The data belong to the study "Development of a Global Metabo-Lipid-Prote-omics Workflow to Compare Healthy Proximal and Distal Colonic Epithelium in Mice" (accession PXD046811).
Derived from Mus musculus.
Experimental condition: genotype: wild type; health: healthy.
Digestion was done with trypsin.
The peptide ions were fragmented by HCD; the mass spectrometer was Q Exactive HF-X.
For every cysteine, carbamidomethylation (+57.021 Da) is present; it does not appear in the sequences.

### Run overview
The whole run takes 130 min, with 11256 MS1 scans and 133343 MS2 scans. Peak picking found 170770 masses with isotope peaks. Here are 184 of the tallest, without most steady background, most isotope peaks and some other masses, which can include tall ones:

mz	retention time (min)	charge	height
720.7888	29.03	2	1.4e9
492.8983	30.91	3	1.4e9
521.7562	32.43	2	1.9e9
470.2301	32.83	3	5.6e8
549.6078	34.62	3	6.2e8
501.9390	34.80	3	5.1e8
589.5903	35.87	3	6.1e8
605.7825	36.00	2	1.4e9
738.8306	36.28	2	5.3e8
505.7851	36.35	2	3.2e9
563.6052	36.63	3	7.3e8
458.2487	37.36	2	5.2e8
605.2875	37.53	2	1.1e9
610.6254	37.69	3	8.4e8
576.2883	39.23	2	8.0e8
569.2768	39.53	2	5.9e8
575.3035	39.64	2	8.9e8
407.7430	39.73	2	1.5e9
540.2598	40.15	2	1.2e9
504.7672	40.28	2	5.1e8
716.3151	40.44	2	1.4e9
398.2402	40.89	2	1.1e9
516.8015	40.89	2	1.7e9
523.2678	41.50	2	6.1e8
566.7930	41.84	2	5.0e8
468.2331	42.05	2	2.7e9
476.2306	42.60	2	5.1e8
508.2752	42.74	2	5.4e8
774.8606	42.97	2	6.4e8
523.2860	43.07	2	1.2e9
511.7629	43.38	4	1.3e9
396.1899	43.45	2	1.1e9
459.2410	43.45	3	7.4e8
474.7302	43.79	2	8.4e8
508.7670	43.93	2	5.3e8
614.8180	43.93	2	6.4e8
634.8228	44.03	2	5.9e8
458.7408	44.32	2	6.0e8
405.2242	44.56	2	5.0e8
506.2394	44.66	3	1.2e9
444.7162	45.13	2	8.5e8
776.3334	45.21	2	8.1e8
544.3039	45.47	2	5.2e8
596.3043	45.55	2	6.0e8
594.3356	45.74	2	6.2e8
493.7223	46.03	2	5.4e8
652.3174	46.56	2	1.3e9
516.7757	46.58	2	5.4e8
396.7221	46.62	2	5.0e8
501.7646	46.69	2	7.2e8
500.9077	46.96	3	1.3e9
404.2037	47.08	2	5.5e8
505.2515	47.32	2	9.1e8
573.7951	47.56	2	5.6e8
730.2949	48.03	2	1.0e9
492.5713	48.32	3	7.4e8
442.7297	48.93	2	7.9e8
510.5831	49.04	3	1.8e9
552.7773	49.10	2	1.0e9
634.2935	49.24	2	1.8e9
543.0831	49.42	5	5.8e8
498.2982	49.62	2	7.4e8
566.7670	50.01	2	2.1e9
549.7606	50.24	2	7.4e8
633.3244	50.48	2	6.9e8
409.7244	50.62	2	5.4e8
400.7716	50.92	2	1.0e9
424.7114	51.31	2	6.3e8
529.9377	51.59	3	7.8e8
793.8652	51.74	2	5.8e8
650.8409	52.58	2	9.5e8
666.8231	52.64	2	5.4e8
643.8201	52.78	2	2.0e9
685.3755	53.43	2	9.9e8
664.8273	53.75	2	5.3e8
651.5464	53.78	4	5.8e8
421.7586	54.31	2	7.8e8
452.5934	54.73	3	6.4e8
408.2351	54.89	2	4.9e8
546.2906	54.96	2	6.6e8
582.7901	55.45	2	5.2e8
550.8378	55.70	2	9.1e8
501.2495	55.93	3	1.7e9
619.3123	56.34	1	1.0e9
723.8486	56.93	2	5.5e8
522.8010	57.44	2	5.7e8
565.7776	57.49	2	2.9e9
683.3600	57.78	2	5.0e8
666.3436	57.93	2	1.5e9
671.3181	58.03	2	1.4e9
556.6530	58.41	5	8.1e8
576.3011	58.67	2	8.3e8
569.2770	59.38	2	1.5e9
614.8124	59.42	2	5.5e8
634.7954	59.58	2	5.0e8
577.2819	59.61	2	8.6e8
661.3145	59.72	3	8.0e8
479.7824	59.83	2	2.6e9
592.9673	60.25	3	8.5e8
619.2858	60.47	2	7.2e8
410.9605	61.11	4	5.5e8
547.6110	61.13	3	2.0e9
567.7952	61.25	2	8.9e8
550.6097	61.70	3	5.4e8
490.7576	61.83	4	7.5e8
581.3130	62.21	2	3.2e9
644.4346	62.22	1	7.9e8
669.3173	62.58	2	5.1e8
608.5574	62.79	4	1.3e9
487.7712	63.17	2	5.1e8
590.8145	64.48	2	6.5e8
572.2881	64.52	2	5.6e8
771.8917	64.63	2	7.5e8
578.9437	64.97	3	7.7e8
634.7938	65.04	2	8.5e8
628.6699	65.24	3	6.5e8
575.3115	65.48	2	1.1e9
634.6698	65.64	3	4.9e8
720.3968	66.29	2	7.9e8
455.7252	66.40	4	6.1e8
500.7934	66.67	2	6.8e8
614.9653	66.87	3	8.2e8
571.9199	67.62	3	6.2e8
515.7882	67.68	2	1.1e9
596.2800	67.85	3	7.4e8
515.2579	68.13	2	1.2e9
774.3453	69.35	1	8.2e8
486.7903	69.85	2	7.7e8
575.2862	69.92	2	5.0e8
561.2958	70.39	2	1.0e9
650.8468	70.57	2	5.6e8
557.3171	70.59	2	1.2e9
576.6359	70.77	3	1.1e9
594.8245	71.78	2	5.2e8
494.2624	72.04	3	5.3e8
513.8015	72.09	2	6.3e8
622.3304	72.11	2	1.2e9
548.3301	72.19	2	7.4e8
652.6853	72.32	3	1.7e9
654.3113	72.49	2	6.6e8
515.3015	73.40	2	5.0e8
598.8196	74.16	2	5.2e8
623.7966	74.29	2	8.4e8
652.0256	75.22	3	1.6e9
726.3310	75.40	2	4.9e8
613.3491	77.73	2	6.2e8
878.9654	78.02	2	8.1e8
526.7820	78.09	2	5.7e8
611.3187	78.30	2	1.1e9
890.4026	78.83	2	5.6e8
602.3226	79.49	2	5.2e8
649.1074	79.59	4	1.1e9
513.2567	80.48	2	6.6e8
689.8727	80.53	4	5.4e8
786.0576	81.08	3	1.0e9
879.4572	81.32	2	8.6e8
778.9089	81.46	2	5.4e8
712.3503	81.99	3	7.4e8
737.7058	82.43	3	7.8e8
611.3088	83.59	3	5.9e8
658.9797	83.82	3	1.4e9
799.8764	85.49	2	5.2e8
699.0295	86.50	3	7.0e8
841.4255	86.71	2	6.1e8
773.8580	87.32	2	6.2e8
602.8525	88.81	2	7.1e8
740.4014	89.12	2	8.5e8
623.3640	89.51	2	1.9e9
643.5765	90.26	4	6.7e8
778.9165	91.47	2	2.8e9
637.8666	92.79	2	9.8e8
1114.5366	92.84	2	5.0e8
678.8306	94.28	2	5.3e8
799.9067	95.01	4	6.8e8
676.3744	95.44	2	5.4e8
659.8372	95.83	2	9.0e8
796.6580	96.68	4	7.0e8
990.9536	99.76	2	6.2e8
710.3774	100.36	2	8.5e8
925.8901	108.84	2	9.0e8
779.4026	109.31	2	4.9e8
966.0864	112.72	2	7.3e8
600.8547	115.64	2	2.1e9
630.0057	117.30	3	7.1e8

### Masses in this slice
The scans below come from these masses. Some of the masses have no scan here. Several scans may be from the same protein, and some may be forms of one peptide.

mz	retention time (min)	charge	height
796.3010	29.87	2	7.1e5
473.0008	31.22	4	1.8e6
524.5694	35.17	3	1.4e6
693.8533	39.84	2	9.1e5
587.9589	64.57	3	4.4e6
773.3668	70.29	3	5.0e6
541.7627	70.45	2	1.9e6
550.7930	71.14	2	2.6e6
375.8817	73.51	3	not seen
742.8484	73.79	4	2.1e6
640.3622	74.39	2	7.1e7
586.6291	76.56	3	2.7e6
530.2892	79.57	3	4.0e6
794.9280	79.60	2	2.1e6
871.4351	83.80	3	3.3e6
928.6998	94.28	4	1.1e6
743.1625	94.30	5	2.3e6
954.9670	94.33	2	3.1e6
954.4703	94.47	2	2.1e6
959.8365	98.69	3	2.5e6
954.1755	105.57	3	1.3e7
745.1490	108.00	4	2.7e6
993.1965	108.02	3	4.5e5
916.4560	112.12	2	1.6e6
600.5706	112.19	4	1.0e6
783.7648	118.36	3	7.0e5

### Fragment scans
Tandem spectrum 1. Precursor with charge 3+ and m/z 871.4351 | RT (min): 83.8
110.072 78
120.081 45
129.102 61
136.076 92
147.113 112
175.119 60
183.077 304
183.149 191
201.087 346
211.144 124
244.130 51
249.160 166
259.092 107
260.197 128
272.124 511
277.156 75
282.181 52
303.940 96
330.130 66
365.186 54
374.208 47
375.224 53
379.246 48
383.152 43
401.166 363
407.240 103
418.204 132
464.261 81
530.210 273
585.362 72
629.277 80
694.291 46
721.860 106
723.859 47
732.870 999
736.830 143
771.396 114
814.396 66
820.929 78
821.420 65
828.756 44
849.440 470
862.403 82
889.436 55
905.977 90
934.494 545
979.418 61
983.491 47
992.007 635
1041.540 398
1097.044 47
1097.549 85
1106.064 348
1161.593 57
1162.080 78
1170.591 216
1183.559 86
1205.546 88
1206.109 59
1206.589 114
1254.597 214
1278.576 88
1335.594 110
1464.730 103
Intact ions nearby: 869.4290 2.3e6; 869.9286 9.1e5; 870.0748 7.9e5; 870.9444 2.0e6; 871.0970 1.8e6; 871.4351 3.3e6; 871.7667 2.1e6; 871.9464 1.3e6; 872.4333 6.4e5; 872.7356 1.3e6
Assigned peaks: 175.119 y1 | 418.204 y3 | 889.436 y8 | 721.860 y12++ | 771.396 y13++ | 820.929 y14++ | 849.440 y15++ | 905.977 y16++ | 934.494 y17++ | 992.007 y18++ | 1041.540 y19++ | 1106.064 y20++ | 1170.591 y21++ | 1206.109 y22++ | 983.491 y18-NH3++ | 1097.549 y20-NH3++ | 1162.080 y21-NH3++ | 183.077 AE-H2O internal | 201.087 AE internal | 244.130 GSV internal | 259.092 EE internal | 272.124 AAE internal | 330.130 AEE internal | 401.166 AAEE internal | 110.072 imm H | 136.076 imm Y
Peptide call: (+43.01)-SAAEEVDGLGVVRPHYGSVLDNER (possible)

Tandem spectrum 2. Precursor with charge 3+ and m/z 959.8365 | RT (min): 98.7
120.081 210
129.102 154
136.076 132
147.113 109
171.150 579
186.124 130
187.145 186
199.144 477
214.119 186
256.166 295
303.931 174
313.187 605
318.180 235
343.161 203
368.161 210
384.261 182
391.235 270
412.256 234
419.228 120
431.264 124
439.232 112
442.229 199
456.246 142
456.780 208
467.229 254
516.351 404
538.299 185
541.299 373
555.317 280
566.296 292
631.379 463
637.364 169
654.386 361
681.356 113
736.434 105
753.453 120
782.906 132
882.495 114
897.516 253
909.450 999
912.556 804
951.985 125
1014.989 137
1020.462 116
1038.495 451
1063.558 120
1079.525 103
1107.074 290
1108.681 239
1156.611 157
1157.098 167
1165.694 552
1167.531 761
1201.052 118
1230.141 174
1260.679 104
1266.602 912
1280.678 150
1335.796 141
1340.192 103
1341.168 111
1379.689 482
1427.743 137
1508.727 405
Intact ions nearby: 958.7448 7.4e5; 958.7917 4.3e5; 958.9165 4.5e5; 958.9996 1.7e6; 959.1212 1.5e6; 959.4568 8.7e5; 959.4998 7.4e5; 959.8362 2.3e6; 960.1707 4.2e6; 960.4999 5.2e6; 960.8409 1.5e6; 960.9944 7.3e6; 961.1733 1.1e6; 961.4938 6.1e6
Assigned peaks: 147.113 y1 | 516.351 y5 | 631.379 y6 | 912.556 y9 | 456.780 y9++ | 1108.681 y11 | 1165.694 y12 | 1335.796 y14 | 897.516 y18++ | 1063.558 y21++ | 1107.074 y22++ | 1156.611 y23++ | 1230.141 y24++ | 1340.192 y26++ | 199.144 b2 | 256.166 b3 | 419.228 b4 | 566.296 b5 | 129.102 y1-H2O | 171.150 a2 | 391.235 a4 | 368.161 GYF internal | 467.229 VGYF internal | 120.081 imm F | 136.076 imm Y
Peptide call: VVGYFVSGCDPTIM(+15.99)GIGPVPAIN(+0.98)GALKK (likely); else VVGYFVSGCDP(+15.99)TIMGIGPVPAIN(+0.98)GALKK (unlikely)
Same sequence; the site is what is uncertain.

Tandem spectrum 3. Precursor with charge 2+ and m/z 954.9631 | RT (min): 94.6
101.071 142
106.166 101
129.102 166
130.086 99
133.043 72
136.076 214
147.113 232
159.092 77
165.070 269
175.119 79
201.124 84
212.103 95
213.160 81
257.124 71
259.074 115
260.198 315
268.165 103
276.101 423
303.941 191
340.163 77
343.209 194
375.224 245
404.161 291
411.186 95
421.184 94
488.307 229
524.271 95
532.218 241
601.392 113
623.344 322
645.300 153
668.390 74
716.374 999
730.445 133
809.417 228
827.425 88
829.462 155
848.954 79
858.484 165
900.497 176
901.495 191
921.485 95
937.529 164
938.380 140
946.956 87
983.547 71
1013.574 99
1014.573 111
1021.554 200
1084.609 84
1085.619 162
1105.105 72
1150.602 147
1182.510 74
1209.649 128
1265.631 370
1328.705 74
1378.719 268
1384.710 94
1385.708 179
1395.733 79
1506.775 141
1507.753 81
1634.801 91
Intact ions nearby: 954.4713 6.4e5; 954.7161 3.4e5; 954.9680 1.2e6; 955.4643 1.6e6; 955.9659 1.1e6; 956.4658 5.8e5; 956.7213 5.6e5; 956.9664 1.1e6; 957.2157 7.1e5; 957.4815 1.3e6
Assigned peaks: no ion series assigned
Peptide call: none found

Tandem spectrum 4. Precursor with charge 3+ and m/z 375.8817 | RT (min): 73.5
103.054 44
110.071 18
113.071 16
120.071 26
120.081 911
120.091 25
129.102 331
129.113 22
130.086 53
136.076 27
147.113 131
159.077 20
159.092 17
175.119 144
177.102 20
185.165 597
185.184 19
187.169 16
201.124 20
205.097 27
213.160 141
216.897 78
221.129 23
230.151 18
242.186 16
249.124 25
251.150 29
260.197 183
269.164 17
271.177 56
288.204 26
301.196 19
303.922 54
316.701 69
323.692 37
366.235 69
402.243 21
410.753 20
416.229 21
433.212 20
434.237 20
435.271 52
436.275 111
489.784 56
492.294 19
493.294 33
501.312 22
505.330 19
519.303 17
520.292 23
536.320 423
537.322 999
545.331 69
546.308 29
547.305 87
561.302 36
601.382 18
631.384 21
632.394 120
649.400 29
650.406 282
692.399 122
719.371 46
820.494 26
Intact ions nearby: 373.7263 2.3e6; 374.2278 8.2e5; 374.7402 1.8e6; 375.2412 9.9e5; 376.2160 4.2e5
Assigned peaks: 147.113 y1 | 260.197 y2 | 545.331 y5 | 692.399 y6 | 820.494 y7 | 410.753 y7++ | 489.784 y9++ | 205.097 b2 | 434.237 b4 | 129.102 y1-H2O | 130.086 y1-NH3 | 242.186 y2-H2O | 416.229 b4-H2O | 177.102 a2 | 433.212 FGLD internal | 120.081 imm F
Peptide call: FGTKFGLDLK (confident)

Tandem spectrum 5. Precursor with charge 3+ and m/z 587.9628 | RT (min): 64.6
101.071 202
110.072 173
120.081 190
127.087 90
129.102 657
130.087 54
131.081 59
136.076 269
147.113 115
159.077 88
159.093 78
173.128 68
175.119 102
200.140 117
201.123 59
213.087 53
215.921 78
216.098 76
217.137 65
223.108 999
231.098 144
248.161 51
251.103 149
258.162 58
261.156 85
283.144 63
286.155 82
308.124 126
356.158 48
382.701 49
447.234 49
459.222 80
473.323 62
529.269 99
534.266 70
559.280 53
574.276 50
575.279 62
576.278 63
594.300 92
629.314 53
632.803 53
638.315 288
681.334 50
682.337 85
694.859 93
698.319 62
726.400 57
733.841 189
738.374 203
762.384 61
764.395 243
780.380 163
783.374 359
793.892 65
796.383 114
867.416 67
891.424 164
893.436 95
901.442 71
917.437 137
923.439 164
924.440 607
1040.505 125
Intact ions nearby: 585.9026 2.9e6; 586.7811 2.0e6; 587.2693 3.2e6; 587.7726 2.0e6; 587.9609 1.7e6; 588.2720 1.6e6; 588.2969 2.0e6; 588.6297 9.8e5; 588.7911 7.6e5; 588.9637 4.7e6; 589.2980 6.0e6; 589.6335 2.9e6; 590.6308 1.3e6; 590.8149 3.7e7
Assigned peaks: 175.119 y1 | 594.300 y4 | 780.380 y5 | 917.437 y6 | 459.222 y6++ | 559.280 y8++ | 638.315 y10++ | 694.859 y11++ | 738.374 y12++ | 159.077 b2 | 629.314 y10-H2O++ | 793.892 y13-NH3++ | 356.158 b4-H2O | 576.278 b11-NH3++ | 131.081 a2 | 101.071 imm Q | 110.072 imm H | 136.076 imm Y | 159.093 imm W
Peptide call: ASQSIGTSIHWYQQR (confident)
Looks chimeric with: SYGANFSWNK (2+), giving 147.113 y1 | 251.103 b2 | 261.156 y2 | 308.124 b3 | 447.234 y3 | 534.266 y4 | 681.334 y5 | 923.439 y8

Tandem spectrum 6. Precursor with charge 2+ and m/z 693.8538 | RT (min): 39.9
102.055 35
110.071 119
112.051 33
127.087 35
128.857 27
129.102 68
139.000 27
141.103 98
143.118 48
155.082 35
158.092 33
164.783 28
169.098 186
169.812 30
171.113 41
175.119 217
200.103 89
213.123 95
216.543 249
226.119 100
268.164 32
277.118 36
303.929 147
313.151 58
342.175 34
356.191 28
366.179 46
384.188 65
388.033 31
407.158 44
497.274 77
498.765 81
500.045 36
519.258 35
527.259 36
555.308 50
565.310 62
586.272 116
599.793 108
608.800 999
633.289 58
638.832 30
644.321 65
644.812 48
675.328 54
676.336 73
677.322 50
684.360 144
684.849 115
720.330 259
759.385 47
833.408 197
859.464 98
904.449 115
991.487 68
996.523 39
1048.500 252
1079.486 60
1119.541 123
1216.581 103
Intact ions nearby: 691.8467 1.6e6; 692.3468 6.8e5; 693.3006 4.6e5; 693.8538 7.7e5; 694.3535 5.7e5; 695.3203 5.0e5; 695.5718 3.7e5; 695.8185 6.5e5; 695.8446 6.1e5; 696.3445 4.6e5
Assigned peaks: 175.119 y1 | 519.258 y5 | 633.289 y6 | 720.330 y7 | 833.408 y8 | 904.449 y9 | 991.487 y10 | 1048.500 y11 | 1119.541 y12 | 1216.581 y13 | 608.800 y13++ | 644.321 y14++ | 171.113 b2 | 268.164 b3 | 158.092 y1-NH3 | 599.793 y13-H2O++ | 143.118 a2 | 684.849 precursor-H2O++ | 141.103 AP-CO internal | 169.098 AP internal | 226.119 PAG internal | 313.151 PAGS internal | 384.188 PAGSA internal | 497.274 PAGSAI internal | 102.055 imm E
Peptide call: VAPAGSAISNASGER (confident)

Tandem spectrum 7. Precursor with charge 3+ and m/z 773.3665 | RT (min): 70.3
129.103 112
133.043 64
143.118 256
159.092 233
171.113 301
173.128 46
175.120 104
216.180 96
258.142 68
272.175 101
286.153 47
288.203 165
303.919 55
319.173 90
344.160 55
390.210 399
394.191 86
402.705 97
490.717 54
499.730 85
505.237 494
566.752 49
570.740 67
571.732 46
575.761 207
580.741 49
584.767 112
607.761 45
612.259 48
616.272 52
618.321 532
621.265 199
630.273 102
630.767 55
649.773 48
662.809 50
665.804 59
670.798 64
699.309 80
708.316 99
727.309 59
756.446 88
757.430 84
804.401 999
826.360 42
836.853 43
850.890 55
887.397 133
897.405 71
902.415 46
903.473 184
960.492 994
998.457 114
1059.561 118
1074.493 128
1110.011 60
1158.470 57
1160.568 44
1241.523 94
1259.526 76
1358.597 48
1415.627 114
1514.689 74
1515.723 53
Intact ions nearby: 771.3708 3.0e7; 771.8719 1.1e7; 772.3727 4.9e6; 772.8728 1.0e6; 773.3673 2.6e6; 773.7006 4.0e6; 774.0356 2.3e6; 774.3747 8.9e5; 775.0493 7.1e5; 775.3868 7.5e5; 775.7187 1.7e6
Assigned peaks: 175.120 y1 | 319.173 y3 | 390.210 y4 | 505.237 y5 | 618.321 y6 | 804.401 y7 | 402.705 y7++ | 903.473 y8 | 960.492 y9 | 1059.561 y10 | 902.415 y17++ | 1074.493 y20++ | 1110.011 y21++ | 171.113 b2 | 258.142 b3 | 826.360 b8 | 897.405 b9 | 998.457 b10 | 499.730 b10++ | 1158.470 b11 | 1259.526 b12 | 630.273 b12++ | 1358.597 b13 | 1415.627 b14 | 708.316 b14++ | 1514.689 b15 | 850.890 b16++ | 394.191 y7-NH3++ | 570.740 b11-H2O++ | 1241.523 b12-H2O | 621.265 b12-H2O++ | 670.798 b13-H2O++ | 699.309 b14-H2O++ | 143.118 a2 | 286.153 VW internal | 133.043 imm C(cam) | 159.092 imm W
Peptide call: VASEQSSHATCTVGVWIDAGSR (confident)

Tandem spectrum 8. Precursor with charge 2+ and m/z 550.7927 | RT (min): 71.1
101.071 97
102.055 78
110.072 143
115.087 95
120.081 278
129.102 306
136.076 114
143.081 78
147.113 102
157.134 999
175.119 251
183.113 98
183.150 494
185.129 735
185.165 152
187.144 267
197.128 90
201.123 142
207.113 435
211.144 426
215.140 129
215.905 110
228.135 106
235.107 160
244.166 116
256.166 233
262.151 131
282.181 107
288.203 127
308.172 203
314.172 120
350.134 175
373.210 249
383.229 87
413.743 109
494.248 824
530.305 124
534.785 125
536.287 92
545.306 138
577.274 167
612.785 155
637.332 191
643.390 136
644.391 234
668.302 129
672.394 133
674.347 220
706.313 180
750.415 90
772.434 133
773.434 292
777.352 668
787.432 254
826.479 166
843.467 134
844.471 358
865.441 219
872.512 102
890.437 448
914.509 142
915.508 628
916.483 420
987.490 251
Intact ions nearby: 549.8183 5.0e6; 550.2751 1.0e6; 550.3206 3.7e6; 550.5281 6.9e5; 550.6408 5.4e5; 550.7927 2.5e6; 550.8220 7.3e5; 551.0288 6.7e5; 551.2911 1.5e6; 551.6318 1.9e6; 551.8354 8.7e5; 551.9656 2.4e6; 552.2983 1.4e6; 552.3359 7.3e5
Assigned peaks: 175.119 y1 | 262.151 y2 | 577.274 y4 | 706.313 y5 | 777.352 y6 | 890.437 y7 | 987.490 y8 | 494.248 y8++ | 211.144 b2 | 183.150 a2 | 282.181 PLA internal | 314.172 LAE internal | 102.055 imm E
Peptide call: IPLAEWESR (confident)
Looks chimeric with: ALAAELNQLR (2+), giving 185.129 b2 | 256.166 b3 | 288.203 y2 | 530.305 y4 | 643.390 y5 | 772.434 y6 | 843.467 y7 | 914.509 y8

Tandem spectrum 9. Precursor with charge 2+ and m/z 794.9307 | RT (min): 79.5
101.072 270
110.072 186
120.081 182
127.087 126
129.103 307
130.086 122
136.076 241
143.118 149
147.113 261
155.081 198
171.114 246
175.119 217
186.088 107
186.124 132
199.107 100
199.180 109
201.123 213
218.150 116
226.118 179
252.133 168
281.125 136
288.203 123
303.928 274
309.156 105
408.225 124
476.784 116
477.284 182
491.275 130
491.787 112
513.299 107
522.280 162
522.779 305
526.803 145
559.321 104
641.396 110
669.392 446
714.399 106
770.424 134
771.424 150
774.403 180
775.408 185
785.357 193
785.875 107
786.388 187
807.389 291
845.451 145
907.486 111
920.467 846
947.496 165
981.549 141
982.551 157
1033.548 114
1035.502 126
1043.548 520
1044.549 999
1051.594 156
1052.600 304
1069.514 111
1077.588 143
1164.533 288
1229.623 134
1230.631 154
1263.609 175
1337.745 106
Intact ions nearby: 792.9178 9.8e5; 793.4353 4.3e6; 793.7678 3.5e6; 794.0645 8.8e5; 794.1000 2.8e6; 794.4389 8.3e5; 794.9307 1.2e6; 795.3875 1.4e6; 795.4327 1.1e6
Assigned peaks: 147.113 y1 | 218.150 y2 | 920.467 y8 | 1033.548 y9 | 186.124 b2 | 669.392 b6 | 129.103 y1-H2O | 130.086 y1-NH3 | 201.123 y2-NH3 | 641.396 a6 | 101.072 imm Q | 120.081 imm F
Peptide call: KGLEQIPGFQCLAK (probable)

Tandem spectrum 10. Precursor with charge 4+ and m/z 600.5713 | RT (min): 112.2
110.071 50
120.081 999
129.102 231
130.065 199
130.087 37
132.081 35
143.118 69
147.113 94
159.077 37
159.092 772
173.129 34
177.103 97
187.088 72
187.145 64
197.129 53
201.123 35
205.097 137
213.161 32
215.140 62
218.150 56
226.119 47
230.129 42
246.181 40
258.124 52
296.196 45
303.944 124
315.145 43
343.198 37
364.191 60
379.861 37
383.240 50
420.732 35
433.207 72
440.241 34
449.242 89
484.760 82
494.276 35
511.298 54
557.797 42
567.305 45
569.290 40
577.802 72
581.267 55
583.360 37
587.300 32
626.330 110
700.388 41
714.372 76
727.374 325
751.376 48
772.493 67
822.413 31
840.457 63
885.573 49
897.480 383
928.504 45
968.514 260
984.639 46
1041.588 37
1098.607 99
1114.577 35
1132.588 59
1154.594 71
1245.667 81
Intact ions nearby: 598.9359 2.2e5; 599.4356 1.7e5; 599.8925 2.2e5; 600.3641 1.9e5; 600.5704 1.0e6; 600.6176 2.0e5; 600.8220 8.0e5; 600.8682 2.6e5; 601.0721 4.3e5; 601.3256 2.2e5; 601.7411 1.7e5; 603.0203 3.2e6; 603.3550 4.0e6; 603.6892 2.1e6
Assigned peaks: 147.113 y1 | 246.181 y2 | 383.240 y3 | 511.298 y4 | 626.330 y5 | 727.374 y6 | 364.191 y6++ | 840.457 y7 | 420.732 y7++ | 897.480 y8 | 449.242 y8++ | 968.514 y9 | 484.760 y9++ | 1154.594 y10 | 577.802 y10++ | 205.097 b2 | 433.207 b4 | 1132.588 b10 | 1245.667 b11 | 129.102 y1-H2O | 130.087 y1-NH3 | 494.276 y4-NH3 | 440.241 y8-H2O++ | 569.290 y10-NH3++ | 187.088 b2-H2O | 1114.577 b10-H2O | 557.797 b10-H2O++ | 177.103 a2 | 187.145 TL-CO internal | 197.129 TL-H2O internal | 215.140 TL internal | 230.129 WA-CO internal | 258.124 WA internal | 315.145 WAG internal | 343.198 AGLT internal | 110.071 imm H | 120.081 imm F | 159.092 imm W
Peptide call: FGLDLKLEDTLWAGLTDQHVK (confident)

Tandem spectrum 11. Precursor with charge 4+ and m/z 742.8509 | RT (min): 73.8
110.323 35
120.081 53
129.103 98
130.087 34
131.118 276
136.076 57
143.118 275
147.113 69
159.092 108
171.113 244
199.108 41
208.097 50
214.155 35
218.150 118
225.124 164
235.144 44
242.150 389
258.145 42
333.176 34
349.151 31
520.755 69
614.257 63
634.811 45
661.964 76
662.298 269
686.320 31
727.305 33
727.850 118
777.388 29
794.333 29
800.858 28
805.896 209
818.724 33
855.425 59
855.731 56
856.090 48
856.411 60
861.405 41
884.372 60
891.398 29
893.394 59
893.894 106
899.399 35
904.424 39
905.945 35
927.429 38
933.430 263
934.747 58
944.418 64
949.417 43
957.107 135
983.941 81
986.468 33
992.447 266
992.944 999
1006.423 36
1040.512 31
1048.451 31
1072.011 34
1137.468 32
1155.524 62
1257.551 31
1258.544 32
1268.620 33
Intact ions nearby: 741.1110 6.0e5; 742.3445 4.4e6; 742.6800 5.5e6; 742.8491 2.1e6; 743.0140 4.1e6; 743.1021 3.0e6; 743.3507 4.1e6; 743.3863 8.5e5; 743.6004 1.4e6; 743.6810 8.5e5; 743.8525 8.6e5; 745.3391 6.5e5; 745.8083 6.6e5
Against scan 7, the neutral mass is about 650.30 Da heavier. Recurring here: that scan's b2 and b3. Moved by the same mass, divided by the ion's charge: that scan's y4 to 1040.512 (y9 here), y5 to 1155.524 (y10 here), y6 to 1268.620 (y11 here), y7++ to 727.850 (y12++ here).
Assigned peaks: 147.113 y1 | 1040.512 y9 | 520.755 y9++ | 1155.524 y10 | 1268.620 y11 | 634.811 y11++ | 727.850 y12++ | 777.388 y13++ | 805.896 y14++ | 855.425 y15++ | 1072.011 y19++ | 818.724 y22+++ | 861.405 y23+++ | 904.424 y24+++ | 933.430 y25+++ | 957.107 y26+++ | 171.113 b2 | 258.145 b3 | 129.103 y1-H2O | 130.087 y1-NH3 | 143.118 a2 | 136.076 imm Y | 159.092 imm W
Peptide call: VASEQSSHATCTVGVWIDAGSRYETEK (confident)

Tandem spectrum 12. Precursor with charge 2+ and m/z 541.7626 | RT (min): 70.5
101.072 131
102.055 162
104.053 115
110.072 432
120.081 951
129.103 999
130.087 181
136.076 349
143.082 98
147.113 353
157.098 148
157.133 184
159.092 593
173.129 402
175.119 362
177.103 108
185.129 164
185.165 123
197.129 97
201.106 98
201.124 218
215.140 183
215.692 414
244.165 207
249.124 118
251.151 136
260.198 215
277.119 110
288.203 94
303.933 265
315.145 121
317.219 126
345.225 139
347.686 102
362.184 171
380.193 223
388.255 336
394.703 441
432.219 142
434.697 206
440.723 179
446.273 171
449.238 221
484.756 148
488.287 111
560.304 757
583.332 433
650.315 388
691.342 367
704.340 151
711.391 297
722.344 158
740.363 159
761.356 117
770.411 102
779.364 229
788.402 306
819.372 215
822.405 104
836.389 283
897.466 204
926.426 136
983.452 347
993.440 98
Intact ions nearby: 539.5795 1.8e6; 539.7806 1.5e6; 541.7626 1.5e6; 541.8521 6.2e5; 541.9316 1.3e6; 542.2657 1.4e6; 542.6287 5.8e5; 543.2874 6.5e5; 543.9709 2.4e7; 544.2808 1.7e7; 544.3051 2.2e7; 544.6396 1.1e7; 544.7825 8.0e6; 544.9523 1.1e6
Assigned peaks: 147.113 y1 | 260.198 y2 | 650.315 y6 | 779.364 y7 | 926.426 y8 | 983.452 y9 | 157.098 b2 | 130.087 y1-NH3 | 761.356 y7-H2O | 129.103 a2 | 102.055 imm E | 104.053 imm M | 120.081 imm F
Peptide call: VGFEGMSDLK (confident)
Looks chimeric with: ELHLNDNPMGDAGLK (3+), giving 317.219 y3 | 380.193 b3 | 388.255 y4 | 560.304 y6 | 691.342 y7 | 722.344 b6 | 788.402 y8 | 836.389 b7

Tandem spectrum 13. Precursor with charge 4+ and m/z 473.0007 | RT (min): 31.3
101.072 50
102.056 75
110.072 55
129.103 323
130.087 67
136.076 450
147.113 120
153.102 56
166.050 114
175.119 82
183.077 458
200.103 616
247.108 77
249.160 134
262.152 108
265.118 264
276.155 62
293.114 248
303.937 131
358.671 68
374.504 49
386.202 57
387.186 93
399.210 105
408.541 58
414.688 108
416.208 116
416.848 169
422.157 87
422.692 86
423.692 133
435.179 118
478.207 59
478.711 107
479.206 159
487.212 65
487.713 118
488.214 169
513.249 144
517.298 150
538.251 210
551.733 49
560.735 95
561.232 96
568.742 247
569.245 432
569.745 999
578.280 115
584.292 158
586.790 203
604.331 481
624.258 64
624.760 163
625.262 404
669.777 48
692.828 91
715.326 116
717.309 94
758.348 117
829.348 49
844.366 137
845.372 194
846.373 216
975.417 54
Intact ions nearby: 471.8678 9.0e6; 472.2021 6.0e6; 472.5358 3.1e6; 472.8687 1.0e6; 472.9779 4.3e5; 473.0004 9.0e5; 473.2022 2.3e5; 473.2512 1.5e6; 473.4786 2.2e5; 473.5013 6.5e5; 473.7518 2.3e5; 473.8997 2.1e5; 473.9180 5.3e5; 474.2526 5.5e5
Assigned peaks: 147.113 y1 | 276.155 y2 | 517.298 y4 | 604.331 y5 | 586.790 b10++ | 129.103 y1-H2O | 130.087 y1-NH3 | 386.202 y3-H2O | 387.186 y3-NH3 | 578.280 b10-NH3++ | 101.072 imm Q | 102.056 imm E
Peptide call: KSKPMKEDNNLSLQEK (probable)

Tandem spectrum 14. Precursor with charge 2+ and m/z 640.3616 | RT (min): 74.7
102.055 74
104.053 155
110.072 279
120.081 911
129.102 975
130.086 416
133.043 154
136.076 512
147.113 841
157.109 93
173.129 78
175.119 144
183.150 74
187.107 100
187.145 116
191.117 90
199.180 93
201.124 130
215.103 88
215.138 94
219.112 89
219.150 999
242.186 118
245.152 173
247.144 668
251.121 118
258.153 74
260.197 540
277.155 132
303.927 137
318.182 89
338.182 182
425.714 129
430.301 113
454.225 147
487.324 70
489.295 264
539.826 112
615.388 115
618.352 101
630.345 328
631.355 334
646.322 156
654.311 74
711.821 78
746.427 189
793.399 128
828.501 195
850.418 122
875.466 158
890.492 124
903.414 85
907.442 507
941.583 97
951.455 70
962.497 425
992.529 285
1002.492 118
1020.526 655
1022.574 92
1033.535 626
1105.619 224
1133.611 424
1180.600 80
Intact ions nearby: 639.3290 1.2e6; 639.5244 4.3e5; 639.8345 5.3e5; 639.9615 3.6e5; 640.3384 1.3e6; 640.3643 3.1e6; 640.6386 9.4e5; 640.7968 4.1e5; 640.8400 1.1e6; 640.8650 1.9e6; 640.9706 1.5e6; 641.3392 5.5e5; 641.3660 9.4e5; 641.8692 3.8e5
Assigned peaks: 147.113 y1 | 260.197 y2 | 430.301 y4 | 487.324 y5 | 1022.574 y10 | 258.153 b2 | 793.399 b7 | 850.418 b8 | 425.714 b8++ | 907.442 b9 | 454.225 b9++ | 1020.526 b10 | 1133.611 b11 | 129.102 y1-H2O | 130.086 y1-NH3 | 242.186 y2-H2O | 338.182 b3-NH3 | 992.529 a10 | 1105.619 a11 | 631.355 precursor-H2O++ | 120.081 imm F | 136.076 imm Y
Peptide call: RTPFGAYGGLLK (confident)

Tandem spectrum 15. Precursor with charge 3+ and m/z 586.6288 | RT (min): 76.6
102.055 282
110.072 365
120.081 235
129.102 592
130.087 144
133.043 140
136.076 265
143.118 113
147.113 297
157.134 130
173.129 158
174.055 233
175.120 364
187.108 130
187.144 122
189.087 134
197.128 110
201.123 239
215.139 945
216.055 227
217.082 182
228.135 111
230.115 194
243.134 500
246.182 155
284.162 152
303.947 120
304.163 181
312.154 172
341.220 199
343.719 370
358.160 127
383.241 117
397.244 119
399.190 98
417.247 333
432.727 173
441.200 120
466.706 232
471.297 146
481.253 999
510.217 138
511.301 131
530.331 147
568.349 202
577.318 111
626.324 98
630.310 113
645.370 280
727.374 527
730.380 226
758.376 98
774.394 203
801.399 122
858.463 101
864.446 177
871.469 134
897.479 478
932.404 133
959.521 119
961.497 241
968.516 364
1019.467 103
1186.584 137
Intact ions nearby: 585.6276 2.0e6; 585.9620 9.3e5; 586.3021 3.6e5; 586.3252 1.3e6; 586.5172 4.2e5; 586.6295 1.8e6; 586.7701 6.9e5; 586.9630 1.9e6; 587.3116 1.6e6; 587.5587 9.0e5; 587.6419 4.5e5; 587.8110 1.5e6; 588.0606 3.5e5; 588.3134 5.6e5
Compared with scan 10, this peptide measures about 641.39 Da lighter. The peaks in common include scan 10's y1, y2, y3, y4, y5, y6, y8 and y9.
Assigned peaks: 147.113 y1 | 246.182 y2 | 383.241 y3 | 511.301 y4 | 626.324 y5 | 727.374 y6 | 897.479 y8 | 968.516 y9 | 1186.584 y10 | 758.376 y13++ | 243.134 b2 | 358.160 b3 | 129.102 y1-H2O | 130.087 y1-NH3 | 441.200 b4-H2O | 215.139 a2 | 102.055 imm E | 110.072 imm H
Peptide call: LEDTLW(+31.99)AGLTDQHVK (probable)

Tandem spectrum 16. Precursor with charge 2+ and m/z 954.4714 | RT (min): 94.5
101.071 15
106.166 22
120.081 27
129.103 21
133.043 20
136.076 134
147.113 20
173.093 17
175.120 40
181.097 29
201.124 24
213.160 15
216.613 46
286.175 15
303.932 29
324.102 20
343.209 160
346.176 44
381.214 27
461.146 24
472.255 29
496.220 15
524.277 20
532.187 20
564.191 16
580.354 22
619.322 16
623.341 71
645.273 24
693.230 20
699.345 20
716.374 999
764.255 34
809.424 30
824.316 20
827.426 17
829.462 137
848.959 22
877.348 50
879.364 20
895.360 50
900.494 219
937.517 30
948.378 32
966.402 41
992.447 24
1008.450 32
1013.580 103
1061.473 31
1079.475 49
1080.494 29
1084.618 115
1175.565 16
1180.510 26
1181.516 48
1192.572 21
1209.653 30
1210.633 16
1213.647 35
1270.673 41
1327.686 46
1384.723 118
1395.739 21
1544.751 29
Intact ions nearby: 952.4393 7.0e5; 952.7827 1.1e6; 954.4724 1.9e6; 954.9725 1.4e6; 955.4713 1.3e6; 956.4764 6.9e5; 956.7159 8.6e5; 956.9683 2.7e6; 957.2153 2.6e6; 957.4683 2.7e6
Assigned peaks: 175.120 y1 | 343.209 y3 | 472.255 y4 | 619.322 y5 | 716.374 y6 | 829.462 y7 | 900.494 y8 | 1013.580 y9 | 1084.618 y10 | 1213.647 y11 | 1270.673 y12 | 1327.686 y13 | 1384.723 y14 | 1544.751 y15 | 201.124 b2 | 824.316 b8 | 895.360 b9 | 1008.450 b10 | 1079.475 b11 | 1192.572 b12 | 699.345 y6-NH3 | 346.176 b3-H2O | 877.348 b9-H2O | 1061.473 b11-H2O | 324.102 YC internal | 120.081 imm F | 133.043 imm C(cam) | 136.076 imm Y
Peptide call: LSYCGGGEALAIPFEPAR (confident)

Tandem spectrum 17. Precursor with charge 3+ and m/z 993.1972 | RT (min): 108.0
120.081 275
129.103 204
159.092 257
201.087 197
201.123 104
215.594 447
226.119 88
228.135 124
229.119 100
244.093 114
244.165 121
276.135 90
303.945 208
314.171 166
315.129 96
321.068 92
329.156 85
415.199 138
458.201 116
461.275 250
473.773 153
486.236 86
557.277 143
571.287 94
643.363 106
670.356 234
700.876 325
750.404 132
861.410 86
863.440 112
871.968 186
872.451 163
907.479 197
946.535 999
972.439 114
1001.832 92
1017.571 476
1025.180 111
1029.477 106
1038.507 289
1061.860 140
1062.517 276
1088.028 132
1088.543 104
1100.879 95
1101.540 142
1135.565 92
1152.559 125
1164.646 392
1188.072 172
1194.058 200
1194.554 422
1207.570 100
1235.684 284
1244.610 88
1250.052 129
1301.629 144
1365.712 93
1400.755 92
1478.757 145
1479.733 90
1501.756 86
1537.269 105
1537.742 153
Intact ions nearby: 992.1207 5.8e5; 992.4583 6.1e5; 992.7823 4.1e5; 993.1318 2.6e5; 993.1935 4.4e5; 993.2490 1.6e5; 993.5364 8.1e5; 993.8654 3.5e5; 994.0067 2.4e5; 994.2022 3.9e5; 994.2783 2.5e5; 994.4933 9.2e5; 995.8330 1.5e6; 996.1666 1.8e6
Assigned peaks: 461.275 y4 | 946.535 y8 | 473.773 y8++ | 1017.571 y9 | 1164.646 y10 | 1235.684 y11 | 1478.757 y13 | 643.363 b12++ | 1400.755 b13 | 700.876 b13++ | 750.404 b14++ | 871.968 b16++ | 907.479 b17++ | 129.103 y1-H2O | 863.440 b16-NH3++ | 315.129 NEA internal | 120.081 imm F
Peptide call: KAGLSLKDMDLIDVNEAFAPQFLSVQK (probable)

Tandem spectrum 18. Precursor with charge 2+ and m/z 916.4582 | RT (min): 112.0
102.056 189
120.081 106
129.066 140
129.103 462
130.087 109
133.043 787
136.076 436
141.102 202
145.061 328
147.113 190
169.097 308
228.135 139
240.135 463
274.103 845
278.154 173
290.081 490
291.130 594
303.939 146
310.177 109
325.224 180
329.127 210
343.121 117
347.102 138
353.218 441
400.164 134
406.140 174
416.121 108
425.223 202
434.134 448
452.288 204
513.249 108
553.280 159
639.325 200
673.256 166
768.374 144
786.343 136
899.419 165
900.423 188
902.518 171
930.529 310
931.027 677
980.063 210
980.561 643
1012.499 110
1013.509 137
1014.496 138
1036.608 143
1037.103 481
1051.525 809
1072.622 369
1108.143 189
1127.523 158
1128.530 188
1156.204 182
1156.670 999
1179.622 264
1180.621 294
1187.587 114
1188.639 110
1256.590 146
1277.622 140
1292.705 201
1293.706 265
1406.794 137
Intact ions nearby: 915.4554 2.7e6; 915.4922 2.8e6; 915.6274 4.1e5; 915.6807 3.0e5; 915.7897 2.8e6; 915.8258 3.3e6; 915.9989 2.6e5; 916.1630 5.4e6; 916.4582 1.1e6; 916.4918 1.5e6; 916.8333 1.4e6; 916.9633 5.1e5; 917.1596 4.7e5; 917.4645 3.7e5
Assigned peaks: no ion series assigned
Peptide call: no confident match

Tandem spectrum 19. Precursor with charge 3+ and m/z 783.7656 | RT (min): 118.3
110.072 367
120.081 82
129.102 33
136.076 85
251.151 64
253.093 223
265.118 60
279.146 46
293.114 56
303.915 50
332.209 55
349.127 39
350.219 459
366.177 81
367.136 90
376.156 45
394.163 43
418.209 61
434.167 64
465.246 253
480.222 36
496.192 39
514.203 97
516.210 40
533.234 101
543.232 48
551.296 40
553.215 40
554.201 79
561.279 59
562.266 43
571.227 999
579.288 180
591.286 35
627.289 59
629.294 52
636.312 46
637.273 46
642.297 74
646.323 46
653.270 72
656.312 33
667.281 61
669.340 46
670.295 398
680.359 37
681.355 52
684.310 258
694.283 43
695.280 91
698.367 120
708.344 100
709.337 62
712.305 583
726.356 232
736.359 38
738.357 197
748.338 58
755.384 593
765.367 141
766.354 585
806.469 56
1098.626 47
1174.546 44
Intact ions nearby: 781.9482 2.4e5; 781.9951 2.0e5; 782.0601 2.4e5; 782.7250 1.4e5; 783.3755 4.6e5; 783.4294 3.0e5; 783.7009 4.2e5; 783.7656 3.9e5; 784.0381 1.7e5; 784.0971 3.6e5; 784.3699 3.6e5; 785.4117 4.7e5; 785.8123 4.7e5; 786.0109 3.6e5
Assigned peaks: no ion series assigned
Peptide call: not identified

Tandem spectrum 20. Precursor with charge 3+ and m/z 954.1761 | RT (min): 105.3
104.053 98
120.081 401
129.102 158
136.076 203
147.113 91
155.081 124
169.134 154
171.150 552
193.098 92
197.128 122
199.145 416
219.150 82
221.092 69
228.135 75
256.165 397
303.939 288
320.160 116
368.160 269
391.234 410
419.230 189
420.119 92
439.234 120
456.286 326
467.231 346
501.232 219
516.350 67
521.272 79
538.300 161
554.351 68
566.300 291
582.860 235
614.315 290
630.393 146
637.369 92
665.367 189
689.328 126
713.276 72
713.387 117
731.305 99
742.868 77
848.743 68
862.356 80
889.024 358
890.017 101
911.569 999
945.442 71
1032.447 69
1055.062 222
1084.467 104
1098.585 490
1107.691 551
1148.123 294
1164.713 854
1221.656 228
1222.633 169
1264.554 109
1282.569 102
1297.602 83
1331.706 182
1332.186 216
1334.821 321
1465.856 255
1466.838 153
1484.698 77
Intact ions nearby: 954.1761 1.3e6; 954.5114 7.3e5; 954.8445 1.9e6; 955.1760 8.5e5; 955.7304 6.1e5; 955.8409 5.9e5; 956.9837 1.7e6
Assigned peaks: 147.113 y1 | 516.350 y5 | 630.393 y6 | 911.569 y9 | 456.286 y9++ | 1107.691 y11 | 554.351 y11++ | 1164.713 y12 | 582.860 y12++ | 1334.821 y14 | 1465.856 y15 | 889.024 y18++ | 1055.062 y21++ | 1098.585 y22++ | 1148.123 y23++ | 1221.656 y24++ | 1331.706 y26++ | 199.145 b2 | 256.165 b3 | 419.230 b4 | 566.300 b5 | 665.367 b6 | 1084.467 b10 | 1282.569 b12 | 129.102 y1-H2O | 1264.554 b12-H2O | 171.150 a2 | 391.234 a4 | 538.300 a5 | 637.369 a6 | 155.081 GP internal | 169.134 PV-CO internal | 193.098 GY-CO internal | 197.128 PV internal | 221.092 GY internal | 228.135 IN internal | 320.160 VGY internal | 368.160 GYF internal | 420.119 SGCD internal | 467.231 VGYF internal | 104.053 imm M | 120.081 imm F | 136.076 imm Y
Peptide call: VVGYFVSGCDPTIMGIGPVPAINGALKK (confident)

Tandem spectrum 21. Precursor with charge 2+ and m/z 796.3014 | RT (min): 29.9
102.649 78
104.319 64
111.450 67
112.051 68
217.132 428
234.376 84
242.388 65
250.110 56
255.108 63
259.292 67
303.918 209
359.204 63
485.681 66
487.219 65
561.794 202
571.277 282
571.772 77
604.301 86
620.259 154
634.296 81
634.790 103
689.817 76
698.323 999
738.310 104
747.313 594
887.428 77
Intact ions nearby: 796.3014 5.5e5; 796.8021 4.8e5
Assigned peaks: no ion series assigned
Peptide call: no reliable match

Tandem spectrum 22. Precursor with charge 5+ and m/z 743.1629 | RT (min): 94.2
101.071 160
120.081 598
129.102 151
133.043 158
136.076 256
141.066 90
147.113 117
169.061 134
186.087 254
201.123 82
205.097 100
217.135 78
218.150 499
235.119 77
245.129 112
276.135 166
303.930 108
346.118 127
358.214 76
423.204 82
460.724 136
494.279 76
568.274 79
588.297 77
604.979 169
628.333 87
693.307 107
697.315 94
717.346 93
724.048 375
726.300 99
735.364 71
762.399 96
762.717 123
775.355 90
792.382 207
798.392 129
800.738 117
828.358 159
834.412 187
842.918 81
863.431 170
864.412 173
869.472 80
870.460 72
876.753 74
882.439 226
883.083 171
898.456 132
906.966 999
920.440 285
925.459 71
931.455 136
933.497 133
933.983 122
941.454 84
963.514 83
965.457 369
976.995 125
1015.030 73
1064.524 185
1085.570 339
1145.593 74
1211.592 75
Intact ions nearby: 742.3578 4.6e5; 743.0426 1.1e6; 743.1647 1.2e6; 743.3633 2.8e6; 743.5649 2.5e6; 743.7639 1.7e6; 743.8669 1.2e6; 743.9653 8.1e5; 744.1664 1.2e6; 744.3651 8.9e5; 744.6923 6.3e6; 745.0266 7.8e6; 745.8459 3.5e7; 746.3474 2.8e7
Assigned peaks: 147.113 y1 | 218.150 y2 | 906.966 y15++ | 604.979 y15+++ | 963.514 y16++ | 1085.570 y18++ | 724.048 y18+++ | 800.738 y20+++ | 834.412 y21+++ | 863.431 y22+++ | 882.439 y23+++ | 931.455 y24+++ | 186.087 b2 | 346.118 b3 | 792.382 b7 | 920.440 b8 | 460.724 b8++ | 129.102 y1-H2O | 201.123 y2-NH3 | 898.456 y15-NH3++ | 169.061 b2-NH3 | 775.355 b7-NH3 | 205.097 FG internal | 217.135 PF-CO internal | 235.119 PH internal | 245.129 PF internal | 276.135 QF internal | 358.214 PFL internal | 101.071 imm Q | 120.081 imm F | 133.043 imm C(cam)
Peptide call: ANCPHIVQFGSTDDPFLPWKEQQEVADRLDAK (probable)

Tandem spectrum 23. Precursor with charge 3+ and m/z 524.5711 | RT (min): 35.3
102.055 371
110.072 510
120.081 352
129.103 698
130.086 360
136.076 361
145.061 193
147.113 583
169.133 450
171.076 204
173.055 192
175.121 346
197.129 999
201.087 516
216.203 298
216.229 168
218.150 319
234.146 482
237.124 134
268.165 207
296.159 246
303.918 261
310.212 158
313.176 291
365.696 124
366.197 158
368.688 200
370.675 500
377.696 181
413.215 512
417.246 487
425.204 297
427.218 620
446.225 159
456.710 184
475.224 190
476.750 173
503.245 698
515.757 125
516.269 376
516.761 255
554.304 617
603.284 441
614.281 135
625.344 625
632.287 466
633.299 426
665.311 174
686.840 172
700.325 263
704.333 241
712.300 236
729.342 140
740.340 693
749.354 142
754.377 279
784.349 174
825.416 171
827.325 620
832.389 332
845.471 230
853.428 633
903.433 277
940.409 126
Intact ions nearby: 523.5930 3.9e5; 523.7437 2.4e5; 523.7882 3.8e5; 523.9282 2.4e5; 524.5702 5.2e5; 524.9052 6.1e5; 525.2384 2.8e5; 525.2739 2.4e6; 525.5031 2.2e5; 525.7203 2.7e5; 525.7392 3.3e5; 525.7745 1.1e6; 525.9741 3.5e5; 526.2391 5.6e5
Assigned peaks: 147.113 y1 | 234.146 y2 | 446.225 y4 | 503.245 y5 | 632.287 y6 | 700.325 y14++ | 173.055 b2 | 712.300 b8 | 827.325 b9 | 940.409 b10 | 129.103 y1-H2O | 130.086 y1-NH3 | 614.281 y6-H2O | 145.061 a2 | 102.055 imm E
Peptide call: DGGGRGPDDLEGPDSK (confident)

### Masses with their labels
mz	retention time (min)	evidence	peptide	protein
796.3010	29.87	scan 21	unlabelled	-
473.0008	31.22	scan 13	KSKPMKEDNNLSLQEK	Iqgap1
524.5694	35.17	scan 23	DGGGRGPDDLEGPDSK	Prrc2a
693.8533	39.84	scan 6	VAPAGSAISNASGER	Mib1
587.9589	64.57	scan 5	ASQSIGTSIHWYQQR	Igkv5-48
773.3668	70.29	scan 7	VASEQSSHATCTVGVWIDAGSR	Uqcrc1
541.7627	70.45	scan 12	VGFEGMSDLK	Mib1
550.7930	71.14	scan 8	IPLAEWESR	Uqcrc1
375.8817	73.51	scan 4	FGTKFGLDLK	Acaa2
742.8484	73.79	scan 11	VASEQSSHATCTVGVWIDAGSRYETEK	Uqcrc1
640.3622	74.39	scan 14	RTPFGAYGGLLK	Acaa2
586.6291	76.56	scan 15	LEDTLW(+31.99)AGLTDQHVK	Acaa2
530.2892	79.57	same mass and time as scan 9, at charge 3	KGLEQIPGFQCLAK	Rbbp9
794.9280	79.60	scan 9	KGLEQIPGFQCLAK	Rbbp9
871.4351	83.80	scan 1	(+43.01)-SAAEEVDGLGVVRPHYGSVLDNER (only a guess)	Iqgap1, if the peptide is right
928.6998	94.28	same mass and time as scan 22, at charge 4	ANCPHIVQFGSTDDPFLPWKEQQEVADRLDAK	Rbbp9
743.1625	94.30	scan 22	ANCPHIVQFGSTDDPFLPWKEQQEVADRLDAK	Rbbp9
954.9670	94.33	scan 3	unlabelled	-
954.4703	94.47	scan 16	LSYCGGGEALAIPFEPAR	UPF0598 protein C8orf82 homolog (Q8VE95)
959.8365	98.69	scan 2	VVGYFVSGCDPTIM(+15.99)GIGPVPAIN(+0.98)GALKK (site uncertain)	Acaa2
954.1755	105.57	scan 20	VVGYFVSGCDPTIMGIGPVPAINGALKK	Acaa2
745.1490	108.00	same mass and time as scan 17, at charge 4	KAGLSLKDMDLIDVNEAFAPQFLSVQK	Acaa2
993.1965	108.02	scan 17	KAGLSLKDMDLIDVNEAFAPQFLSVQK	Acaa2
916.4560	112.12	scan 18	unlabelled	-
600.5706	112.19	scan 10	FGLDLKLEDTLWAGLTDQHVK	Acaa2
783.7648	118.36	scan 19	unlabelled	-

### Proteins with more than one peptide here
- Scans 2, 4, 10, 14, 15, 17 and 20: 6 peptides of 3-ketoacyl-CoA thiolase, mitochondrial (Acaa2, Q8BWT1). These scans cover residues 14-25, 134-158 and 279-332 of its 397 residues.
- Scans 6 and 12: 2 peptides of E3 ubiquitin-protein ligase MIB1 (Mib1, Q80SY4). These scans cover residues 207-216 and 400-414 of its 1006 residues.
- Scans 7, 8 and 11: 3 peptides of Cytochrome b-c1 complex subunit 1, mitochondrial (Uqcrc1, Q9CZ13). These scans cover residues 59-85 and 424-432 of its 480 residues.
- Scans 9 and 22: 2 peptides of Serine hydrolase RBBP9 (Rbbp9, O88851). These scans cover residues 29-42 and 125-156 of its 186 residues.